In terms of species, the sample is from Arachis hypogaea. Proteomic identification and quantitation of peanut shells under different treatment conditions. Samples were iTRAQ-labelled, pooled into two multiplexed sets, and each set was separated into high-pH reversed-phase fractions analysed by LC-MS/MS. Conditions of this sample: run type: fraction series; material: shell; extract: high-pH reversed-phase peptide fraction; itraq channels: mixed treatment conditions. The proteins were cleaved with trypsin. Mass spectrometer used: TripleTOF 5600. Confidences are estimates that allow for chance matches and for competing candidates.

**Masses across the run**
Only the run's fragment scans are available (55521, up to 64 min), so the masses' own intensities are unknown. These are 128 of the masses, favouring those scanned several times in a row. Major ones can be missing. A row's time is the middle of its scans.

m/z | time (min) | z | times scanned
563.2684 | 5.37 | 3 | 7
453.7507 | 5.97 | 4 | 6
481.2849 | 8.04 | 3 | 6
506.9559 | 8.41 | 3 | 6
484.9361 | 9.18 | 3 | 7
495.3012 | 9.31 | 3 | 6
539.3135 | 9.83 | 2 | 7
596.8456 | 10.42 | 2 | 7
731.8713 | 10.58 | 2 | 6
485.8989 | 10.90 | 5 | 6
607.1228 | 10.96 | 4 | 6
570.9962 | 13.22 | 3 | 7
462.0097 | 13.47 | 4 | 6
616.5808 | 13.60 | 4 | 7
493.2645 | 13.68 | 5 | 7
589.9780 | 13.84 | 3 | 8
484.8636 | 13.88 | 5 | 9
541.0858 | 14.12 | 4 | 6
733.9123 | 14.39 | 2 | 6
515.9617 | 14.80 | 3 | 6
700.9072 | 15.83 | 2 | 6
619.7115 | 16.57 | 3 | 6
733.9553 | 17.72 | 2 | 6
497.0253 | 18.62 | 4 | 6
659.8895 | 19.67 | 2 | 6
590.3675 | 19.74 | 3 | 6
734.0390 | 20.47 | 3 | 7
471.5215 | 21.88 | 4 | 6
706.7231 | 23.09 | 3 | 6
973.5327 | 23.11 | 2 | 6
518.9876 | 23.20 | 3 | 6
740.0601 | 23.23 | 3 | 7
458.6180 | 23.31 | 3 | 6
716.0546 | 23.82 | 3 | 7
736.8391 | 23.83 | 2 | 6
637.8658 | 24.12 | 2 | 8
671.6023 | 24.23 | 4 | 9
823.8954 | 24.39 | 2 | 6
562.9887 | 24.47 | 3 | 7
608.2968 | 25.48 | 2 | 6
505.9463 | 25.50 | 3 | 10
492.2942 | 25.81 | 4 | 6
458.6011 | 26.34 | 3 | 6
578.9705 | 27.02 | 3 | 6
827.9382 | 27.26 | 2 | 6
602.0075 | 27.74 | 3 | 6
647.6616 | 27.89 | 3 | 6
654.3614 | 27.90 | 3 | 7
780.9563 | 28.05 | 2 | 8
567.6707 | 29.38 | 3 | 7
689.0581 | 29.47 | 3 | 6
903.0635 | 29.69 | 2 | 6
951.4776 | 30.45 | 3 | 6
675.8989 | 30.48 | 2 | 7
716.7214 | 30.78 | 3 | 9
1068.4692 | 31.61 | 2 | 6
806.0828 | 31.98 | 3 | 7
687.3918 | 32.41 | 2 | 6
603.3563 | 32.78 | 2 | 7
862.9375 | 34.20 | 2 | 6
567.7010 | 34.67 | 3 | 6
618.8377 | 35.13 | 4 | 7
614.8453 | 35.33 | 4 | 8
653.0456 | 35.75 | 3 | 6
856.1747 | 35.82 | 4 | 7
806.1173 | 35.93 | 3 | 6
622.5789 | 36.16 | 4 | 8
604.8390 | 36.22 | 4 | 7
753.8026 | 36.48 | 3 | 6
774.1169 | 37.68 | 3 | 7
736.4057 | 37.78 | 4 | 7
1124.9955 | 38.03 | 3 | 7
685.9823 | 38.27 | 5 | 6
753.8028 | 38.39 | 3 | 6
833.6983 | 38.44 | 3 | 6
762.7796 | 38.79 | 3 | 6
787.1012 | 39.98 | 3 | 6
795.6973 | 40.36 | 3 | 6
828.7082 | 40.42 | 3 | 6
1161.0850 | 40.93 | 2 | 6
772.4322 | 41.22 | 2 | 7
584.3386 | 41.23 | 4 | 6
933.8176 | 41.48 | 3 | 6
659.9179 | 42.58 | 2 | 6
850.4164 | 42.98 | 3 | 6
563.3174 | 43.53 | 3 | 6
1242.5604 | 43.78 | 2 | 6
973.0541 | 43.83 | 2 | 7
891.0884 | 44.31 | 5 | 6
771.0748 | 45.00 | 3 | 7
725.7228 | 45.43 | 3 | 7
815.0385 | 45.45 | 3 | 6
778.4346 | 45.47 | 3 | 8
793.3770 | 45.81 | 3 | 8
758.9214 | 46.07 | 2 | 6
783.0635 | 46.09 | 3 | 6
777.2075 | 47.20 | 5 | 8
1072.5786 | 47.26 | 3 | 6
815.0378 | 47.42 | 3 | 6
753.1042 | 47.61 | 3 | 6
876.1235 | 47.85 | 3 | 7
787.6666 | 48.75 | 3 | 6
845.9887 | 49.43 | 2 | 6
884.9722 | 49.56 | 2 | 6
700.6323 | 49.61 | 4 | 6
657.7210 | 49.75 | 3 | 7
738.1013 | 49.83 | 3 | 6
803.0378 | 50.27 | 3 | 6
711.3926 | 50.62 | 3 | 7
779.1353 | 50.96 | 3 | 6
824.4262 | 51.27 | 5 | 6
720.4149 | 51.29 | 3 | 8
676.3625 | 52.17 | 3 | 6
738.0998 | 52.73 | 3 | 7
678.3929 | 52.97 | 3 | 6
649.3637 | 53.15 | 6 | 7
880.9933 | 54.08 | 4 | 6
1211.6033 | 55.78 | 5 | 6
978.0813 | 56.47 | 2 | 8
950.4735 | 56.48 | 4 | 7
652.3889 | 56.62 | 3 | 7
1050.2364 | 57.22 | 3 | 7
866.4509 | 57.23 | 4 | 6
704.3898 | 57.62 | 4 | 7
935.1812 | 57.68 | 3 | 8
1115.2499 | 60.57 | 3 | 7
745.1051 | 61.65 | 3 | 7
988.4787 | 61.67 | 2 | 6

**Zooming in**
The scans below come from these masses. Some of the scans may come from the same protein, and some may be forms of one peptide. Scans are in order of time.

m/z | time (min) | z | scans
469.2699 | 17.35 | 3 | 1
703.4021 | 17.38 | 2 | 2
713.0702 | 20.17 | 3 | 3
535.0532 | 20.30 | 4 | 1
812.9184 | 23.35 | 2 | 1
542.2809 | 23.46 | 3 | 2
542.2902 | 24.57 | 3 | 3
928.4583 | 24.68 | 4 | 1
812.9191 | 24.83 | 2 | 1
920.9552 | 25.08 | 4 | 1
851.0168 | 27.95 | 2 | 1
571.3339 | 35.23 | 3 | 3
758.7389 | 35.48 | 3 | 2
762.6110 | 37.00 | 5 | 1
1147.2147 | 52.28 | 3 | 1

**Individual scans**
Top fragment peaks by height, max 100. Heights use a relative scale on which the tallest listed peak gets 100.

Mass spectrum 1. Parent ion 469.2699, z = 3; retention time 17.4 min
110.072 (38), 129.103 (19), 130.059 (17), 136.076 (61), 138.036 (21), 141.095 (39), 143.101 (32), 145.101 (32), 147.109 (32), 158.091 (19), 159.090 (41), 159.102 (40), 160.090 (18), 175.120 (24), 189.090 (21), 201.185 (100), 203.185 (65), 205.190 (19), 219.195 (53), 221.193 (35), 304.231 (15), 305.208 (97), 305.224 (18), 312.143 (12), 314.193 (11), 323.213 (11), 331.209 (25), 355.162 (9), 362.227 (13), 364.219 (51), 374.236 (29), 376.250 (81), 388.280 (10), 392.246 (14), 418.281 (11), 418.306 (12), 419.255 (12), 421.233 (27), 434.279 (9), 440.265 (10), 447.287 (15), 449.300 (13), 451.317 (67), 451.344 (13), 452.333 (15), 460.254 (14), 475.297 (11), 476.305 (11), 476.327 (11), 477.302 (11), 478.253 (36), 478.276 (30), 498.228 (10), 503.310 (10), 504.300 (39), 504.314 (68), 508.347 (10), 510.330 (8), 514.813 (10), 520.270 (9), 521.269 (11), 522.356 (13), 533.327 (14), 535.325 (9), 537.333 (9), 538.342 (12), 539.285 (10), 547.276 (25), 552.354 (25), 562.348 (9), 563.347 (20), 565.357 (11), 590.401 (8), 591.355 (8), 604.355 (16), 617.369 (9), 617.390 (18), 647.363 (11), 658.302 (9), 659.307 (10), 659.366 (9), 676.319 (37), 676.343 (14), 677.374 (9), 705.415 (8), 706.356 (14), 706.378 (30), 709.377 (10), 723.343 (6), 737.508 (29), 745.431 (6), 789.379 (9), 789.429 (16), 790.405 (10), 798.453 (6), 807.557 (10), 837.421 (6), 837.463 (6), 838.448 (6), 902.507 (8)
Leading candidate: (itraq8)-AQILESEGVR (0.99)
Protein: Band 7 domain-containing protein (Ahy_B10g103993, A0A444X4I1)
Ions assigned: 175.120 (y_1) | 331.209 (y_3) | 460.254 (y_4) | 547.276 (y_5) | 676.319 (y_6) | 902.507 (y_8) | 376.250 (b_1) | 504.314 (b_2) | 617.390 (b_3) | 158.091 (y_1-NH3) | 659.307 (y_6-NH3) | 476.305 (a_2)

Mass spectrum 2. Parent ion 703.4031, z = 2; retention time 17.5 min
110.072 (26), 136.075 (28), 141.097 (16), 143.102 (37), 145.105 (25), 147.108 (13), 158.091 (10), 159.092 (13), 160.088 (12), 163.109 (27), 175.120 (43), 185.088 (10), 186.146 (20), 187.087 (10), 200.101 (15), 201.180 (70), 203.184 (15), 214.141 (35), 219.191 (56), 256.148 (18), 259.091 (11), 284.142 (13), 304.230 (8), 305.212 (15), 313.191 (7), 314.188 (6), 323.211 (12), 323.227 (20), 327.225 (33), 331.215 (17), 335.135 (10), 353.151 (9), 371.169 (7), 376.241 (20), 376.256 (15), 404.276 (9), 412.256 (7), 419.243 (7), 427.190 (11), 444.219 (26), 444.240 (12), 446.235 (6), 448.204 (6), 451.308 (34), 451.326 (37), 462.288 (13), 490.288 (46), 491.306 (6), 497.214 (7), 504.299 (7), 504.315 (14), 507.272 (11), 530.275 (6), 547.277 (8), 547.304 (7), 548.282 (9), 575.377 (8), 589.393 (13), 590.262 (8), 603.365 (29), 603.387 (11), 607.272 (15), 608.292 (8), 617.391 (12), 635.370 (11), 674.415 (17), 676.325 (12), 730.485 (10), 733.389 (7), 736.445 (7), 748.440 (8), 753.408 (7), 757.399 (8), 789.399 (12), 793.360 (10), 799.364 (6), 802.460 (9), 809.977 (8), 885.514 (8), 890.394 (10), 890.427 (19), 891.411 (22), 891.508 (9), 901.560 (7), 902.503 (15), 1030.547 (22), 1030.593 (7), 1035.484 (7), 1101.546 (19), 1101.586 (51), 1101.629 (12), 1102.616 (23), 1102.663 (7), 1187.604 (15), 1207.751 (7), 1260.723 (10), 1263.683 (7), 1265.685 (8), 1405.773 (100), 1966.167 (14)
The same neutral mass as scan 1, at another charge and at about the same time. The peaks in common include scan 1's b_1, b_2, b_3, y_1, y_3, y_5, y_6 and y_8.
Leading candidate: (itraq8)-AQILESEGVR (0.90)
Protein: Band 7 domain-containing protein (Ahy_B10g103993, A0A444X4I1)
Ions assigned: 175.120 (y_1) | 331.215 (y_3) | 547.277 (y_5) | 676.325 (y_6) | 789.399 (y_7) | 902.503 (y_8) | 1030.547 (y_9) | 376.256 (b_1) | 504.315 (b_2) | 617.391 (b_3) | 730.485 (b_4) | 158.091 (y_1-NH3) | 314.188 (y_3-NH3) | 507.272 (y_9-NH3++) | 589.393 (a_3) | 305.212 (tag ion)

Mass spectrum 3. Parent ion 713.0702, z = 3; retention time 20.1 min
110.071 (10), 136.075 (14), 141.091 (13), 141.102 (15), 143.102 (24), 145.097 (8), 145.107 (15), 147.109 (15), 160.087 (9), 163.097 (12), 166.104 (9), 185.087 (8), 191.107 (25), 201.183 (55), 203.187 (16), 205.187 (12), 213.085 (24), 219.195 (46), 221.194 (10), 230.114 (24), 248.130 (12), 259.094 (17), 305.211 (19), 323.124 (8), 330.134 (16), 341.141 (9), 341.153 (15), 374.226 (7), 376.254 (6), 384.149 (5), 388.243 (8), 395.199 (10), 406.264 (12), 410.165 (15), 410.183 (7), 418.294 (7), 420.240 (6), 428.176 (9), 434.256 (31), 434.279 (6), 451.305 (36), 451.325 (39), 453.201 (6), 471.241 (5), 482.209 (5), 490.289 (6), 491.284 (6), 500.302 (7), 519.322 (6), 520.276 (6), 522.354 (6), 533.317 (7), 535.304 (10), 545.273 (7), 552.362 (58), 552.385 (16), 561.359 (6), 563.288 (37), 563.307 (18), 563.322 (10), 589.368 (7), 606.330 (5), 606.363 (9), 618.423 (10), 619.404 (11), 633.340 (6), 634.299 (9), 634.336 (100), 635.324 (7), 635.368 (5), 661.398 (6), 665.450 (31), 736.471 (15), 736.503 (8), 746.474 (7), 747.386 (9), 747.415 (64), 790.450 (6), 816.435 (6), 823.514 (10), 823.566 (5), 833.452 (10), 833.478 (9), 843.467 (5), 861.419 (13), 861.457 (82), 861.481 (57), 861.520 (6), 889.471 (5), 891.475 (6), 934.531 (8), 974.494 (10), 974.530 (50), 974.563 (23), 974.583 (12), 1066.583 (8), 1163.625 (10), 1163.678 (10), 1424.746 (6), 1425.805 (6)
Leading candidate: (itraq8)-EEAINIPDQSAITK(itraq8) (0.99)
Protein: Band 7 domain-containing protein (Ahy_B10g103993, A0A444X4I1)
Ions assigned: 451.325 (y_1) | 552.362 (y_2) | 665.450 (y_3) | 823.514 (y_5) | 1066.583 (y_7) | 1163.678 (y_8) | 434.256 (b_1) | 563.307 (b_2) | 634.336 (b_3) | 747.415 (b_4) | 861.457 (b_5) | 974.530 (b_6) | 843.467 (b_5-H2O) | 406.264 (a_1) | 535.304 (a_2) | 606.330 (a_3) | 428.176 (int. PDQS) | 305.211 (tag ion)

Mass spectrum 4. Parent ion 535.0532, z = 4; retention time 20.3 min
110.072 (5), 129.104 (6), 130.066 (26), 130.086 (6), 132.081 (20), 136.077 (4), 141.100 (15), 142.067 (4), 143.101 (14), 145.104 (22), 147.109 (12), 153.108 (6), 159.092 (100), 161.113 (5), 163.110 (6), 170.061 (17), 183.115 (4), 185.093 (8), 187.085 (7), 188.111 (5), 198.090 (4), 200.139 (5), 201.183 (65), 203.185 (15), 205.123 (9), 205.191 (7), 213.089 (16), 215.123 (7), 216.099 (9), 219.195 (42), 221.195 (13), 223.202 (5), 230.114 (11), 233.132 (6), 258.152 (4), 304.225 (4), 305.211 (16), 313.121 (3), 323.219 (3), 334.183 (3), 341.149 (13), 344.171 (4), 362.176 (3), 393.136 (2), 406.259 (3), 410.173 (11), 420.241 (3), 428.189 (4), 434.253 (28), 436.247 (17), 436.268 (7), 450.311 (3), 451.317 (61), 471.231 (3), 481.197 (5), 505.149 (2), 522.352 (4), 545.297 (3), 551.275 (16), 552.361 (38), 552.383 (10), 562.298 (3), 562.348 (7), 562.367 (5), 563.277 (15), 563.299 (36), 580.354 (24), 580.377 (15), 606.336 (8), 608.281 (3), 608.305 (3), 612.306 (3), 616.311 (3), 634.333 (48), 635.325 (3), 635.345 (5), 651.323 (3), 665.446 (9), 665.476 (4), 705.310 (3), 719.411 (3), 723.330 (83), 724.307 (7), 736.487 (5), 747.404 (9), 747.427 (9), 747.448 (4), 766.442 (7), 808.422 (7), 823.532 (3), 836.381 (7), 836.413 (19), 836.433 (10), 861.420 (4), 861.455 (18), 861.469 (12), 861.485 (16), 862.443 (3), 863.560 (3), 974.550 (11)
Same neutral mass as scan 3, in a different charge state and at about the same time. The peaks in common include scan 3's b_3, b_4, b_5, b_6, y_1, y_2, y_3 and y_5.
Leading candidate: (itraq8)-EEAINIPDQSAITK(itraq8) (0.99)
Protein: Band 7 domain-containing protein (Ahy_B10g103993, A0A444X4I1)
Ions assigned: 451.317 (y_1) | 552.361 (y_2) | 665.446 (y_3) | 736.487 (y_4) | 823.532 (y_5) | 434.253 (b_1) | 563.299 (b_2) | 634.333 (b_3) | 747.427 (b_4) | 861.455 (b_5) | 974.550 (b_6) | 545.297 (b_2-H2O) | 406.259 (a_1) | 606.336 (a_3) | 305.211 (tag ion)

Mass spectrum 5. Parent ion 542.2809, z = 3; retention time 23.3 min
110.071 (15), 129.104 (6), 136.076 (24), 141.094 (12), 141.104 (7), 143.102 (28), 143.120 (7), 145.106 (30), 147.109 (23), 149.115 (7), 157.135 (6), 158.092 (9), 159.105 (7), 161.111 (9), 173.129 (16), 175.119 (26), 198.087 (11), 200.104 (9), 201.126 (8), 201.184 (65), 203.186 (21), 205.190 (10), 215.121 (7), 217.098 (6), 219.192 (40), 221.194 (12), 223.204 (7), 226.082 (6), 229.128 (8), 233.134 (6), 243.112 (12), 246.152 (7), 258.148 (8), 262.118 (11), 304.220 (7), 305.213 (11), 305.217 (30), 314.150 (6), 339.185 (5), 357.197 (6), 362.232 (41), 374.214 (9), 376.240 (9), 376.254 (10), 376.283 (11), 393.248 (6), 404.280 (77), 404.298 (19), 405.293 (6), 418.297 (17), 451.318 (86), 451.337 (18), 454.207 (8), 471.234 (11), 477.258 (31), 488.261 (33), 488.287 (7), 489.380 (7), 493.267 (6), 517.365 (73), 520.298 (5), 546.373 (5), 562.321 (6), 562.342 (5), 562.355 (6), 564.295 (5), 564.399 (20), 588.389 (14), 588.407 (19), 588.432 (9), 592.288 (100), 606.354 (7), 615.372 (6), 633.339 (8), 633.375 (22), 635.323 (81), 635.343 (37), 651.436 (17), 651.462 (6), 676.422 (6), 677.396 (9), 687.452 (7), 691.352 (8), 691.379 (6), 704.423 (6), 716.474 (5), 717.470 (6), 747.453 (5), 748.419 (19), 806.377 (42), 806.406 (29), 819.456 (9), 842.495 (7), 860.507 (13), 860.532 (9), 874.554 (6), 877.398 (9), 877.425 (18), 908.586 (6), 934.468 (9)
Leading candidate: (itraq8)-GN(deam)DVDAIFNQAR (0.99)
Protein: Uncharacterized protein (Ahy_A04g021170, A0A445DJL5)
Ions assigned: 175.119 (y_1) | 246.152 (y_2) | 374.214 (y_3) | 488.261 (y_4) | 635.323 (y_5) | 748.419 (y_6) | 819.456 (y_7) | 934.468 (y_8) | 362.232 (b_1) | 477.258 (b_2) | 592.288 (b_3) | 691.352 (b_4) | 806.377 (b_5) | 877.425 (b_6) | 158.092 (y_1-NH3) | 229.128 (y_2-NH3) | 471.234 (y_4-NH3) | 564.295 (a_3) | 305.213 (tag ion)

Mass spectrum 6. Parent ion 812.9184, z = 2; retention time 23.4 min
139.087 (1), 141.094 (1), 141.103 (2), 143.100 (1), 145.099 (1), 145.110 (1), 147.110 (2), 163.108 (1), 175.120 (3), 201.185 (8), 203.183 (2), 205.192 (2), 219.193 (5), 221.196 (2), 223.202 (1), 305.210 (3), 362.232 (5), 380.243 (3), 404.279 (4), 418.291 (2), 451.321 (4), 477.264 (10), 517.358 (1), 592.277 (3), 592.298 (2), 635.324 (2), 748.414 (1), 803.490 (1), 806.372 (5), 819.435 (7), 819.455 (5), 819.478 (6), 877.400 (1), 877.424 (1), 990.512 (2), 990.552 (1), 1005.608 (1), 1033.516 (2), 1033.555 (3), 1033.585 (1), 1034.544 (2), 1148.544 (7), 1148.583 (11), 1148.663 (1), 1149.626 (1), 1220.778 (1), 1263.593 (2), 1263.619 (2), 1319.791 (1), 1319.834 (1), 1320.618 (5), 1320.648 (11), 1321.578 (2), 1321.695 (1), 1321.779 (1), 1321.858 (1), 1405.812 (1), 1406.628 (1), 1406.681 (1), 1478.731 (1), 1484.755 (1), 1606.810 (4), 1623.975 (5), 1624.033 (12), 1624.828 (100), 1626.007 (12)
Same neutral mass as scan 5, in a different charge state and at about the same time. Recurring here: scan 5's b_2, b_3, b_5, b_6, y_1, y_5, y_6 and y_7.
Leading candidate: (itraq8)-GN(deam)DVDAIFNQAR (0.99)
Protein: Uncharacterized protein (Ahy_A04g021170, A0A445DJL5)
Ions assigned: 175.120 (y_1) | 635.324 (y_5) | 748.414 (y_6) | 819.455 (y_7) | 1033.555 (y_9) | 1148.583 (y_10) | 1263.593 (y_11) | 362.232 (b_1) | 477.264 (b_2) | 592.298 (b_3) | 806.372 (b_5) | 877.424 (b_6) | 990.512 (b_7) | 1624.828 (precursor)

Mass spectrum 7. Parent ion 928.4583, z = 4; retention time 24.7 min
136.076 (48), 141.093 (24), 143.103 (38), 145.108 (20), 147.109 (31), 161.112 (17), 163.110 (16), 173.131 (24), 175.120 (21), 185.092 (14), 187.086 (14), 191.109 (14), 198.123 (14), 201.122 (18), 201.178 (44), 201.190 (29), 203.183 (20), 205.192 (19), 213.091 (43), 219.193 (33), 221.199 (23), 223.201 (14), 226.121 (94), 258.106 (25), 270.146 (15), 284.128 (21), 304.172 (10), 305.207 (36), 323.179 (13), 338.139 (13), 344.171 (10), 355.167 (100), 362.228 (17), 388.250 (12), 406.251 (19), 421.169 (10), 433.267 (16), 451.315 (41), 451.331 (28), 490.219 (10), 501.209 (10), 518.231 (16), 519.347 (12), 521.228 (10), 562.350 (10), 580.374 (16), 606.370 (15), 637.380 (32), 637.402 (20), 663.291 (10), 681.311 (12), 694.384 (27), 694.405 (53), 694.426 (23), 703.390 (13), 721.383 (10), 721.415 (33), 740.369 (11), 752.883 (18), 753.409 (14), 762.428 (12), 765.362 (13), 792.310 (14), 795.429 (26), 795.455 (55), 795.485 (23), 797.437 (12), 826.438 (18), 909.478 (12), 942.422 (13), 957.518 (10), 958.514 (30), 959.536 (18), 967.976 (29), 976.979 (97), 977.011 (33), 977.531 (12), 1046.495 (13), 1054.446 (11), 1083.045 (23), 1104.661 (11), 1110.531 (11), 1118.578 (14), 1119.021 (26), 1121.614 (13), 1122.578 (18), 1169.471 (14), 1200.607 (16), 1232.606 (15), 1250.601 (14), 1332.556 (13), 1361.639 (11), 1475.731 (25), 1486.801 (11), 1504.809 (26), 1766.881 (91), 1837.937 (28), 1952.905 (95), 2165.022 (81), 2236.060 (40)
Leading candidate: (itraq8)-TLSDLNRPSTDFDADPDAPQEYYTGGEK(itraq8) (0.99)
Protein: a variant or close relative of Uncharacterized protein (Ahy_A04g021170, A0A445DJL5)
Ions assigned: 451.315 (y_1) | 637.380 (y_3) | 694.405 (y_4) | 795.455 (y_5) | 958.514 (y_6) | 1250.601 (y_8) | 1475.731 (y_10) | 519.347 (b_2) | 606.370 (b_3) | 721.415 (b_4) | 1504.809 (b_11) | 826.438 (b_12++) | 1766.881 (b_13) | 1837.937 (b_14) | 976.979 (b_15++) | 2165.022 (b_17) | 2236.060 (b_18) | 562.350 (y_2-H2O) | 1232.606 (y_8-H2O) | 1361.639 (y_9-NH3) | 765.362 (y_11-NH3++) | 703.390 (b_4-H2O) | 1486.801 (b_11-H2O) | 967.976 (b_15-H2O++) | 421.169 (int. QEY) | 136.076 (imm(Y))

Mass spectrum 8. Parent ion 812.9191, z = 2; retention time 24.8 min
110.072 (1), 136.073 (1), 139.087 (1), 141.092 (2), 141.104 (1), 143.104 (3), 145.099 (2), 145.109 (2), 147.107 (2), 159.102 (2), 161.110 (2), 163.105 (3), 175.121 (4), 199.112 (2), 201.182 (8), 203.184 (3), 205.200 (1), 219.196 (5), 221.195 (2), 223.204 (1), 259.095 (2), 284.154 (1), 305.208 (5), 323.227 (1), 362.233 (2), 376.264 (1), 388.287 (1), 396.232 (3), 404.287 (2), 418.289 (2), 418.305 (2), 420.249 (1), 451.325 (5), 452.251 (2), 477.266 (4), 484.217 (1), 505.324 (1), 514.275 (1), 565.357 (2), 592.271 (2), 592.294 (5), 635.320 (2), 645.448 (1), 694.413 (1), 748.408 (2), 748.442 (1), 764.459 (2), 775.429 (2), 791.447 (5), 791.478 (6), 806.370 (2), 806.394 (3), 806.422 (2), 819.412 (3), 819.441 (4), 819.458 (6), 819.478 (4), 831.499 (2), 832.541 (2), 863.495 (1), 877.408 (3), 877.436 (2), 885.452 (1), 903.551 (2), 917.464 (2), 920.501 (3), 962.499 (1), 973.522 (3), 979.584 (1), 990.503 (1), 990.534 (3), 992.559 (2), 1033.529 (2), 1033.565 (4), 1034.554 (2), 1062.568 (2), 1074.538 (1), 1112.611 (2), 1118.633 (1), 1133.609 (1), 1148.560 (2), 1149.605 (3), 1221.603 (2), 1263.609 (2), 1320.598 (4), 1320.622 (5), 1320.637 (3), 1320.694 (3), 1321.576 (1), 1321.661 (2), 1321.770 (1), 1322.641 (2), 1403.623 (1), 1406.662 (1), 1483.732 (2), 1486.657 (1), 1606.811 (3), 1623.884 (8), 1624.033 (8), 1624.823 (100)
Same precursor as scan 6. The peaks in common include scan 6's b_6, b_7, y_1, y_5, y_6, y_7, y_10 and y_11.
Leading candidate: (itraq8)-GN(deam)DVDAIFNQAR (0.55) or none of these (0.45)
Protein: Uncharacterized protein (Ahy_A04g021170, A0A445DJL5), if the peptide is right
Ions assigned: 175.121 (y_1) | 635.320 (y_5) | 748.408 (y_6) | 819.441 (y_7) | 1033.529 (y_9) | 1148.560 (y_10) | 1263.609 (y_11) | 362.233 (b_1) | 477.266 (b_2) | 592.294 (b_3) | 806.394 (b_5) | 877.408 (b_6) | 990.503 (b_7) | 917.464 (y_8-NH3) | 1624.823 (precursor)

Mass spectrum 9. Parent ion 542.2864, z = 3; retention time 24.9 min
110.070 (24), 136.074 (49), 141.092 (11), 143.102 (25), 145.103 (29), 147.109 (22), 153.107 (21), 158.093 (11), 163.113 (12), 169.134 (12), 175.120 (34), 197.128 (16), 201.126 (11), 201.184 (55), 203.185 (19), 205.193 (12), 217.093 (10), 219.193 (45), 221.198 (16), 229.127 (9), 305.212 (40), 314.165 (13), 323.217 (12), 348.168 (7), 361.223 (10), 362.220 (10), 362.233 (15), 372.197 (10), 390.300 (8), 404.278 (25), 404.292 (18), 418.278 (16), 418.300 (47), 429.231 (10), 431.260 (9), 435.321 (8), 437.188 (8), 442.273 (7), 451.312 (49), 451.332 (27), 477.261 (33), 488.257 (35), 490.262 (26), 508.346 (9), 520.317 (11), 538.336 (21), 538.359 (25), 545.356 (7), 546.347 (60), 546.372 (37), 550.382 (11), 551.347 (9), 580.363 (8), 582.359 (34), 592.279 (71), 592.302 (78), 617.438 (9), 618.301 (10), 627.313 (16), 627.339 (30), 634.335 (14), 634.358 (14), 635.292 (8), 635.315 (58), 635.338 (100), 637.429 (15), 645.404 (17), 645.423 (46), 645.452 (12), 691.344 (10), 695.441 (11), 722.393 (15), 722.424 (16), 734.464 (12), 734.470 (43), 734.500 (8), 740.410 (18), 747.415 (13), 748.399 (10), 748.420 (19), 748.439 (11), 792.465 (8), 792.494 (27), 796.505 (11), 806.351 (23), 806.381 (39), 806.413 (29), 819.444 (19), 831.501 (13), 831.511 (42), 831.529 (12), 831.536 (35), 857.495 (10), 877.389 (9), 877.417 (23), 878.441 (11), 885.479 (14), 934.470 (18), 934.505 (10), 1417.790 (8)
The same neutral mass as scan 6, at another charge. The peaks in common include that scan's b_1, b_2, b_5, b_6, y_1, y_5, y_6 and y_7.
Leading candidate: (itraq8)-GN(deam)DVDAIFNQAR (0.90)
Protein: Uncharacterized protein (Ahy_A04g021170, A0A445DJL5)
Ions assigned: 175.120 (y_1) | 488.257 (y_4) | 635.315 (y_5) | 748.420 (y_6) | 819.444 (y_7) | 934.470 (y_8) | 362.233 (b_1) | 477.261 (b_2) | 592.279 (b_3) | 691.344 (b_4) | 806.381 (b_5) | 877.417 (b_6) | 158.093 (y_1-NH3) | 229.127 (y_2-NH3) | 618.301 (y_5-NH3) | 305.212 (tag ion)

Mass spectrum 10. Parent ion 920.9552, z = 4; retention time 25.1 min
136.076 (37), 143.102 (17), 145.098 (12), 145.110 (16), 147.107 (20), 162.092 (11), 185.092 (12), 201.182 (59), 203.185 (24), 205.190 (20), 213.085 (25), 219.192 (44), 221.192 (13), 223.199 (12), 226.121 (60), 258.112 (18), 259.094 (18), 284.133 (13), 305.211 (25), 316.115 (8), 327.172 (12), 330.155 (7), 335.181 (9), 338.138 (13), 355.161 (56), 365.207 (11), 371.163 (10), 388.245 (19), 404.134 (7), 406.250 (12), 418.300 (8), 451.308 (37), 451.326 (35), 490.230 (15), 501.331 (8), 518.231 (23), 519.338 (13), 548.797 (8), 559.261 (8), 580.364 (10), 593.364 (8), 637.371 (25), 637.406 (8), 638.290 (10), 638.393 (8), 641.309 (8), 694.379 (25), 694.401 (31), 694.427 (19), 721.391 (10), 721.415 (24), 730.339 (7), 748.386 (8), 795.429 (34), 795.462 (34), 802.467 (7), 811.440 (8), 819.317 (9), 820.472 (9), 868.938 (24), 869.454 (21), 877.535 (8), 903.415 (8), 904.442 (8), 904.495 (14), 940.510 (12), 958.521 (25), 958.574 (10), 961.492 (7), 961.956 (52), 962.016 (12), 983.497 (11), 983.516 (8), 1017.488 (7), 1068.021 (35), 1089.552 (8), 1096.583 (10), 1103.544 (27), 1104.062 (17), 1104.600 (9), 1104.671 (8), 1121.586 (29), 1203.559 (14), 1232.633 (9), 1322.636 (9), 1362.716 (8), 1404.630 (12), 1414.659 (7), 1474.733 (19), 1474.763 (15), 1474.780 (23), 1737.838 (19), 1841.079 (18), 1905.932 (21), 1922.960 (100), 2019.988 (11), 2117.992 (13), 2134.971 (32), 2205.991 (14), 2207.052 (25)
Leading candidate: (itraq8)-TLSDLNRPSADFDADPDAPQEYYTGGEK(itraq8) (0.98)
Protein: Uncharacterized protein (Ahy_A04g021170, A0A445DJL5)
Ions assigned: 451.326 (y_1) | 580.364 (y_2) | 637.371 (y_3) | 694.401 (y_4) | 795.462 (y_5) | 958.521 (y_6) | 1121.586 (y_7) | 2207.052 (y_17) | 519.338 (b_2) | 721.415 (b_4) | 1474.780 (b_11) | 811.440 (b_12++) | 868.938 (b_13++) | 904.442 (b_14++) | 1922.960 (b_15) | 961.956 (b_15++) | 2019.988 (b_16) | 1068.021 (b_17++) | 1103.544 (b_18++) | 940.510 (y_6-H2O) | 1232.633 (y_8-H2O) | 501.331 (b_2-H2O) | 1905.932 (b_15-NH3) | 2117.992 (b_17-NH3) | 355.161 (int. PQE) | 518.231 (int. PQEY) | 136.076 (imm(Y))

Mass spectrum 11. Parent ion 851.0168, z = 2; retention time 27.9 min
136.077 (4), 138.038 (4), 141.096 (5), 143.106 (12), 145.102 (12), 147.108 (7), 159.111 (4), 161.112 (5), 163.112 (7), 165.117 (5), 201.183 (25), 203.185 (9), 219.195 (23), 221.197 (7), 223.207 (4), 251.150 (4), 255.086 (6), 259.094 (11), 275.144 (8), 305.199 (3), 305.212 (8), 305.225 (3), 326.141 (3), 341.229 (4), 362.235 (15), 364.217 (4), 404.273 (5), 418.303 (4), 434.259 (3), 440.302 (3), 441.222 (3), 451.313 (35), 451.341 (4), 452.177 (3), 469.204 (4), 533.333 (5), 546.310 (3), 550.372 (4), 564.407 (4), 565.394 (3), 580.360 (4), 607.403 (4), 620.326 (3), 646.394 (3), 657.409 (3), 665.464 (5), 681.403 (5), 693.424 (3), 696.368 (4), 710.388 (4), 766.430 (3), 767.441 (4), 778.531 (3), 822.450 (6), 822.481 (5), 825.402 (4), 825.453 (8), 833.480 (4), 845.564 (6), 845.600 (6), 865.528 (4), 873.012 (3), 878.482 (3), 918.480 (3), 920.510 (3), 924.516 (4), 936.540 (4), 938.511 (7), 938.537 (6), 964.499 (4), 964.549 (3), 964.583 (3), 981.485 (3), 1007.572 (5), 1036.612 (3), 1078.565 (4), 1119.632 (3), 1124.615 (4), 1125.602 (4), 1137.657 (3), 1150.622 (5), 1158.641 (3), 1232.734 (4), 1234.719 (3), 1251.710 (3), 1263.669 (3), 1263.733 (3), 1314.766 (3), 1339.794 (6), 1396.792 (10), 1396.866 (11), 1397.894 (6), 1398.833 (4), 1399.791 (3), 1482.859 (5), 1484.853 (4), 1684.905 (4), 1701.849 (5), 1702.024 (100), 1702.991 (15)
Leading candidate: (itraq8)-GPSYLTLTLK(itraq8) (0.90)
Protein: Transcription elongation factor spt6 (Ahy_B06g083641, A0A444YQ51)
Ions assigned: 451.313 (y_1) | 564.407 (y_2) | 665.464 (y_3) | 778.531 (y_4) | 440.302 (y_5++) | 1339.794 (y_9) | 362.235 (b_1) | 546.310 (b_3) | 822.481 (b_5) | 1036.612 (b_7) | 1137.657 (b_8) | 1119.632 (b_8-H2O) | 1232.734 (b_9-H2O) | 136.077 (imm(Y)) | 305.212 (tag ion)

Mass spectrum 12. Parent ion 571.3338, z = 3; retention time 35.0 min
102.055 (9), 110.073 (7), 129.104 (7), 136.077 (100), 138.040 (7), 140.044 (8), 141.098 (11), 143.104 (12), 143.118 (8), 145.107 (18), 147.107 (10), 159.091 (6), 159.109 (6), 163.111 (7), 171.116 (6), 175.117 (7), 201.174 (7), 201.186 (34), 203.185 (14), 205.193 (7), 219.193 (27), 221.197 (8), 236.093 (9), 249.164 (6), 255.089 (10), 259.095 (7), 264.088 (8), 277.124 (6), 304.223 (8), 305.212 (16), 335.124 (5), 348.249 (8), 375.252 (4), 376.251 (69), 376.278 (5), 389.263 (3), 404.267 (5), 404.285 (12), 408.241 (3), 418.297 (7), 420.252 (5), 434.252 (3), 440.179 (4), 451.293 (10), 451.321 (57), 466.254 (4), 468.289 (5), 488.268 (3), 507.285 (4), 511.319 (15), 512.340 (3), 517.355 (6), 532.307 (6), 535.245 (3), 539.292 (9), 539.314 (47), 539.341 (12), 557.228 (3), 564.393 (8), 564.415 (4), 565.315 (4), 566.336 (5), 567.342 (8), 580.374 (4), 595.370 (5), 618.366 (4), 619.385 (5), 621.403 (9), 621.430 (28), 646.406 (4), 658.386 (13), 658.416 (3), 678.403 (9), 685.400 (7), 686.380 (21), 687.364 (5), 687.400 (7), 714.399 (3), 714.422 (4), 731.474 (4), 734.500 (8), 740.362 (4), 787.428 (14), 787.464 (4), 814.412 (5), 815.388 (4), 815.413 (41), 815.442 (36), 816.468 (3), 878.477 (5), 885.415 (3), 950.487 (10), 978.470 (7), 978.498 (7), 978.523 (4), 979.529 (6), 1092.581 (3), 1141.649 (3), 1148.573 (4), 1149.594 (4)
Leading candidate: (itraq8)-AYFEYLGLK(itraq8) (0.99)
Protein: S-methyl-5-thioribose kinase (Ahy_B09g099973, A0A444XWE9)
Ions assigned: 451.321 (y_1) | 564.393 (y_2) | 621.430 (y_3) | 734.500 (y_4) | 376.251 (b_1) | 539.314 (b_2) | 686.380 (b_3) | 815.413 (b_4) | 978.498 (b_5) | 1148.573 (b_7) | 348.249 (a_1) | 511.319 (a_2) | 658.386 (a_3) | 787.428 (a_4) | 950.487 (a_5) | 440.179 (int. YFE) | 102.055 (imm(E)) | 136.077 (imm(Y)) | 305.212 (tag ion)

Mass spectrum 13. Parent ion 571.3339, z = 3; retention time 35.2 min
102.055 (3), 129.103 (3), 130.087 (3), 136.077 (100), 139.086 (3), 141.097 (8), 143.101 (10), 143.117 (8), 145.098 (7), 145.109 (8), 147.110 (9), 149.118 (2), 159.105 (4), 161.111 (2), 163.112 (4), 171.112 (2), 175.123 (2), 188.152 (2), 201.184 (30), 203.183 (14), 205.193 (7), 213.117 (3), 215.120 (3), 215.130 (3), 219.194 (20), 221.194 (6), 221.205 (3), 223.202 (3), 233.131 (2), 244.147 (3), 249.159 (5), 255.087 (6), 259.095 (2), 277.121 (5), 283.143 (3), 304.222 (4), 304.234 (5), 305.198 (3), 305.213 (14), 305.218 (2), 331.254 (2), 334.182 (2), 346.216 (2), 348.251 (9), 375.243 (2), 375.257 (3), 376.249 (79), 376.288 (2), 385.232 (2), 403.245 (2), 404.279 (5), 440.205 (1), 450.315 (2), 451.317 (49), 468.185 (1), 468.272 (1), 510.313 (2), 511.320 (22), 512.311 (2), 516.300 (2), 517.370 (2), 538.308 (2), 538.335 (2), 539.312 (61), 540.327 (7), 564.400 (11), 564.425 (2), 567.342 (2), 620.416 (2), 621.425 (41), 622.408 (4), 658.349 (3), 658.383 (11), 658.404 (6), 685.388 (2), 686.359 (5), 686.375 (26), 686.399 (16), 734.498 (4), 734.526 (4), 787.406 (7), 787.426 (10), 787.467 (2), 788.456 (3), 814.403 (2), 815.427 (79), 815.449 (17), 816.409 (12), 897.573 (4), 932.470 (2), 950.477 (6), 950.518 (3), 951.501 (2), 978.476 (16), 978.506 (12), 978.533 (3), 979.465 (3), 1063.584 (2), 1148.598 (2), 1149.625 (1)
Same precursor as scan 12 and at about the same time. Shared peaks include that scan's b_2, b_3, b_4, b_7, y_1, y_2, y_3 and y_4.
Leading candidate: (itraq8)-AYFEYLGLK(itraq8) (0.99)
Protein: S-methyl-5-thioribose kinase (Ahy_B09g099973, A0A444XWE9)
Ions assigned: 451.317 (y_1) | 564.400 (y_2) | 621.425 (y_3) | 734.498 (y_4) | 897.573 (y_5) | 376.249 (b_1) | 539.312 (b_2) | 686.375 (b_3) | 815.427 (b_4) | 978.476 (b_5) | 1148.598 (b_7) | 348.251 (a_1) | 511.320 (a_2) | 658.383 (a_3) | 787.426 (a_4) | 143.117 (int. LG-CO) | 171.112 (int. LG) | 102.055 (imm(E)) | 136.077 (imm(Y)) | 305.213 (tag ion)

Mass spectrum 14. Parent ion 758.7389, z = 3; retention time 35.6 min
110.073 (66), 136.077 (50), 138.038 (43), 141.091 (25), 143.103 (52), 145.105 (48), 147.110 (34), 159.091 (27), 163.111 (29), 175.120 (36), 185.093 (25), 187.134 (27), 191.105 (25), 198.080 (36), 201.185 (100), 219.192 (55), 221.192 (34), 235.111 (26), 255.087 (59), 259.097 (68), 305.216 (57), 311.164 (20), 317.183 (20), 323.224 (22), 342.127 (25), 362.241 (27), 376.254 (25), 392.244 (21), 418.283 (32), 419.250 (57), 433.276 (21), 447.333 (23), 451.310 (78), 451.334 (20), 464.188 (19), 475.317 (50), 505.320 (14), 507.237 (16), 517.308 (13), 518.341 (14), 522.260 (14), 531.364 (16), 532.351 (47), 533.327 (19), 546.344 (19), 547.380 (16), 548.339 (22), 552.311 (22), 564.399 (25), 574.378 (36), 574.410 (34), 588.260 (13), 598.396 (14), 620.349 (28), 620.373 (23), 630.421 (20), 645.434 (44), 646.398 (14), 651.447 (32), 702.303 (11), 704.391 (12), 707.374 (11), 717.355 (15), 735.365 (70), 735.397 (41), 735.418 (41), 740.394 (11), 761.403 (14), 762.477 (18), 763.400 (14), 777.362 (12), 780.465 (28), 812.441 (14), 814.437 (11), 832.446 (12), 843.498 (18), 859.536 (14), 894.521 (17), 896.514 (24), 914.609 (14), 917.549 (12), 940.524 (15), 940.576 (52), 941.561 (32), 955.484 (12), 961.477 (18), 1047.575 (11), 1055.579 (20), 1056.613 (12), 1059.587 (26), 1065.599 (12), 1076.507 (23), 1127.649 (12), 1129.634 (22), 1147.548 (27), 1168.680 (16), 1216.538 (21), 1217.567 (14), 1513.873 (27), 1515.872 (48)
Leading candidate: (itraq8)-SLDDPEN(deam)ASFLESIK(itraq8) (0.99)
Protein: Uncharacterized protein (Ahy_A04g021170, A0A445DJL5)
Ions assigned: 451.310 (y_1) | 564.399 (y_2) | 651.447 (y_3) | 780.465 (y_4) | 1127.649 (y_7) | 392.244 (b_1) | 505.320 (b_2) | 620.349 (b_3) | 735.397 (b_4) | 832.446 (b_5) | 961.477 (b_6) | 1076.507 (b_7) | 1147.548 (b_8) | 547.380 (y_2-NH3) | 762.477 (y_4-H2O) | 761.403 (y_11-H2O++) | 814.437 (b_5-H2O) | 1217.567 (b_9-NH3)

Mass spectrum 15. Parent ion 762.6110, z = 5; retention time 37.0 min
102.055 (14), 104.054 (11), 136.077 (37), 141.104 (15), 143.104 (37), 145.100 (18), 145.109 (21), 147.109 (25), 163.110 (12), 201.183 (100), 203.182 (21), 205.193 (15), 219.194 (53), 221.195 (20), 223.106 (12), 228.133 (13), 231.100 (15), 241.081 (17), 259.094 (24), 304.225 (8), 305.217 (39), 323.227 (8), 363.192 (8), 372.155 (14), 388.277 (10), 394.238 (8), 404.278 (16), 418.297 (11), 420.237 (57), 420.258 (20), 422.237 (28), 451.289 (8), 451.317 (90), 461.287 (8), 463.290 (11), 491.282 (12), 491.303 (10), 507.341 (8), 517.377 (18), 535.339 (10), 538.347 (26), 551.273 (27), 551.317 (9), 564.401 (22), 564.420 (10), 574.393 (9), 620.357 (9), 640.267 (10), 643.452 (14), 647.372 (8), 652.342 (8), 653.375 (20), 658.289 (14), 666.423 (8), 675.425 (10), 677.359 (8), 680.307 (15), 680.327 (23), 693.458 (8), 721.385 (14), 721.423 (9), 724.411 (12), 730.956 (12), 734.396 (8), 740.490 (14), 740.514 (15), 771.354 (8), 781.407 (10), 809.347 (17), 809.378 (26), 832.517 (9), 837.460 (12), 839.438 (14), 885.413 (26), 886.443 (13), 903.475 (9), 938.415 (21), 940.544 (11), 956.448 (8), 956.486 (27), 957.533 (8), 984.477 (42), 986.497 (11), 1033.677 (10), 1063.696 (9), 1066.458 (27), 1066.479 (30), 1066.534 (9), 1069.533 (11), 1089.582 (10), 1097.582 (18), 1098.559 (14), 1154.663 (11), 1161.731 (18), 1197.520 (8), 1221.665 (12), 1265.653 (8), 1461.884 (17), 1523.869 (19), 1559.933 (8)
Leading candidate: (itraq8)-DMEEEQMPPLK(itraq8)PPVQIGEVTEEELK(itraq8) selected as M+1 (0.85) or none of these (0.15)
Protein: DNA mismatch repair protein MSH3 (Ahy_A09g042475, A0A445BG06)
Ions assigned: 451.317 (y_1) | 564.401 (y_2) | 693.458 (y_3) | 957.533 (y_20+++) | 420.237 (b_1) | 551.273 (b_2) | 680.327 (b_3) | 809.378 (b_4) | 938.415 (b_5) | 1066.458 (b_6) | 1197.520 (b_7) | 675.425 (y_3-H2O) | 781.407 (y_11-NH3++) | 422.237 (int. PPVQ) | 102.055 (imm(E)) | 104.054 (imm(M))

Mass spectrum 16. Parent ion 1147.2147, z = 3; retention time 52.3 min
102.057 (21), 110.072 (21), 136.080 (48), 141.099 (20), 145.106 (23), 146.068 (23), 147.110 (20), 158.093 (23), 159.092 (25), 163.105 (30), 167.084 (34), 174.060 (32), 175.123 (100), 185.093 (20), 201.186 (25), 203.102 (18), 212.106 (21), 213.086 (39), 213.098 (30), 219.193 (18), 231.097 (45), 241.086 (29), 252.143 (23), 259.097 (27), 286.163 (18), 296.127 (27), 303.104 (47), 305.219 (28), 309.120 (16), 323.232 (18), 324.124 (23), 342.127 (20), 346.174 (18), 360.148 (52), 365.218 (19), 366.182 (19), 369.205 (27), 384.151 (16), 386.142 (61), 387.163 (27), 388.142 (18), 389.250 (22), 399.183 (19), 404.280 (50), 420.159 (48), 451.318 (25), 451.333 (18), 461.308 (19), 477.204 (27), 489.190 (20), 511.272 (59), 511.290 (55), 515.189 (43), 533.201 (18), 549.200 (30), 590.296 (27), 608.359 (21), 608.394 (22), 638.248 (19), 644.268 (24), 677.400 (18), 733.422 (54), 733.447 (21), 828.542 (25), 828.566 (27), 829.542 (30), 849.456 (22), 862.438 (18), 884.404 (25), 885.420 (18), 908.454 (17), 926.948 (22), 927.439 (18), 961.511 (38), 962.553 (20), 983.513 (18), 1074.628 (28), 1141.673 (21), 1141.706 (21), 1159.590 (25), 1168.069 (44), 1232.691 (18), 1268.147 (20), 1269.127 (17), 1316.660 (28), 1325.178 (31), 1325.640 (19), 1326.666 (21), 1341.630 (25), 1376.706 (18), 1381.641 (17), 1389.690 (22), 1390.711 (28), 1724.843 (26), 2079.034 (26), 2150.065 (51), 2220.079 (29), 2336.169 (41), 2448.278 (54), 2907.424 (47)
Leading candidate: (ac)-METEEENSLNAALIEAILREQEEEDQAHR (0.90)
Protein: Transmembrane protein (Ahy_B07g087629, A0A444YCL1)
Ions assigned: 175.123 (y_1) | 511.272 (y_4) | 884.404 (y_7) | 862.438 (y_14++) | 926.948 (y_15++) | 2079.034 (y_17) | 2150.065 (y_18) | 1168.069 (y_20++) | 2448.278 (y_21) | 1268.147 (y_22++) | 1325.178 (y_23++) | 1389.690 (y_24++) | 2907.424 (y_25) | 174.060 (b_1) | 303.104 (b_2) | 533.201 (b_4) | 158.093 (y_1-NH3) | 366.182 (y_3-NH3) | 1159.590 (y_20-NH3++) | 1316.660 (y_23-NH3++) | 386.142 (b_3-H2O) | 515.189 (b_4-H2O) | 102.057 (imm(E)) | 110.072 (imm(H))

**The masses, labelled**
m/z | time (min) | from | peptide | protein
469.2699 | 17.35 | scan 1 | (itraq8)-AQILESEGVR | Band 7 domain-containing protein (A0A444X4I1)
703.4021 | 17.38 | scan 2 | (itraq8)-AQILESEGVR | Band 7 domain-containing protein (A0A444X4I1)
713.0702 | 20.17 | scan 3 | (itraq8)-EEAINIPDQSAITK(itraq8) | Band 7 domain-containing protein (A0A444X4I1)
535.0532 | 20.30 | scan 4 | (itraq8)-EEAINIPDQSAITK(itraq8) | Band 7 domain-containing protein (A0A444X4I1)
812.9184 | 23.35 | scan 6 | (itraq8)-GN(deam)DVDAIFNQAR | Uncharacterized protein (A0A445DJL5)
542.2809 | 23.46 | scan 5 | (itraq8)-GN(deam)DVDAIFNQAR | Uncharacterized protein (A0A445DJL5)
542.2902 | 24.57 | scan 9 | (itraq8)-GN(deam)DVDAIFNQAR | Uncharacterized protein (A0A445DJL5)
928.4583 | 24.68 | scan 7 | (itraq8)-TLSDLNRPSTDFDADPDAPQEYYTGGEK(itraq8) | a variant or close relative of Uncharacterized protein (A0A445DJL5)
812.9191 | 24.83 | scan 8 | (itraq8)-GN(deam)DVDAIFNQAR (uncertain) | Uncharacterized protein (A0A445DJL5), if the peptide is right
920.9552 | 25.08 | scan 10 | (itraq8)-TLSDLNRPSADFDADPDAPQEYYTGGEK(itraq8) | Uncharacterized protein (A0A445DJL5)
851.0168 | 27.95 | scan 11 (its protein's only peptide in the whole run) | (itraq8)-GPSYLTLTLK(itraq8) | Transcription elongation factor spt6 (A0A444YQ51) (rests on one peptide)
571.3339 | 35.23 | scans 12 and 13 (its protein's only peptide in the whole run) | (itraq8)-AYFEYLGLK(itraq8) | S-methyl-5-thioribose kinase (A0A444XWE9) (rests on one peptide)
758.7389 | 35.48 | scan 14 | (itraq8)-SLDDPEN(deam)ASFLESIK(itraq8) | Uncharacterized protein (A0A445DJL5)
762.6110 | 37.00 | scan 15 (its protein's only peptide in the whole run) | (itraq8)-DMEEEQMPPLK(itraq8)PPVQIGEVTEEELK(itraq8) selected as M+1 | DNA mismatch repair protein MSH3 (A0A445BG06) (rests on one peptide)
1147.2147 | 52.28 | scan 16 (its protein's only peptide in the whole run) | (ac)-METEEENSLNAALIEAILREQEEEDQAHR | Transmembrane protein (A0A444YCL1) (rests on one peptide)

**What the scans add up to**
- Scans 1, 2, 3 and 4: 2 peptides of Band 7 domain-containing protein (Ahy_B10g103993, A0A444X4I1). These scans cover residues 111-124 and 232-241 of its 395 residues.
- Scans 5, 6, 7, 9, 10 and 14: 4 peptides of Uncharacterized protein (Ahy_A04g021170, A0A445DJL5) or of its close relatives. Scan 8 may belong here too.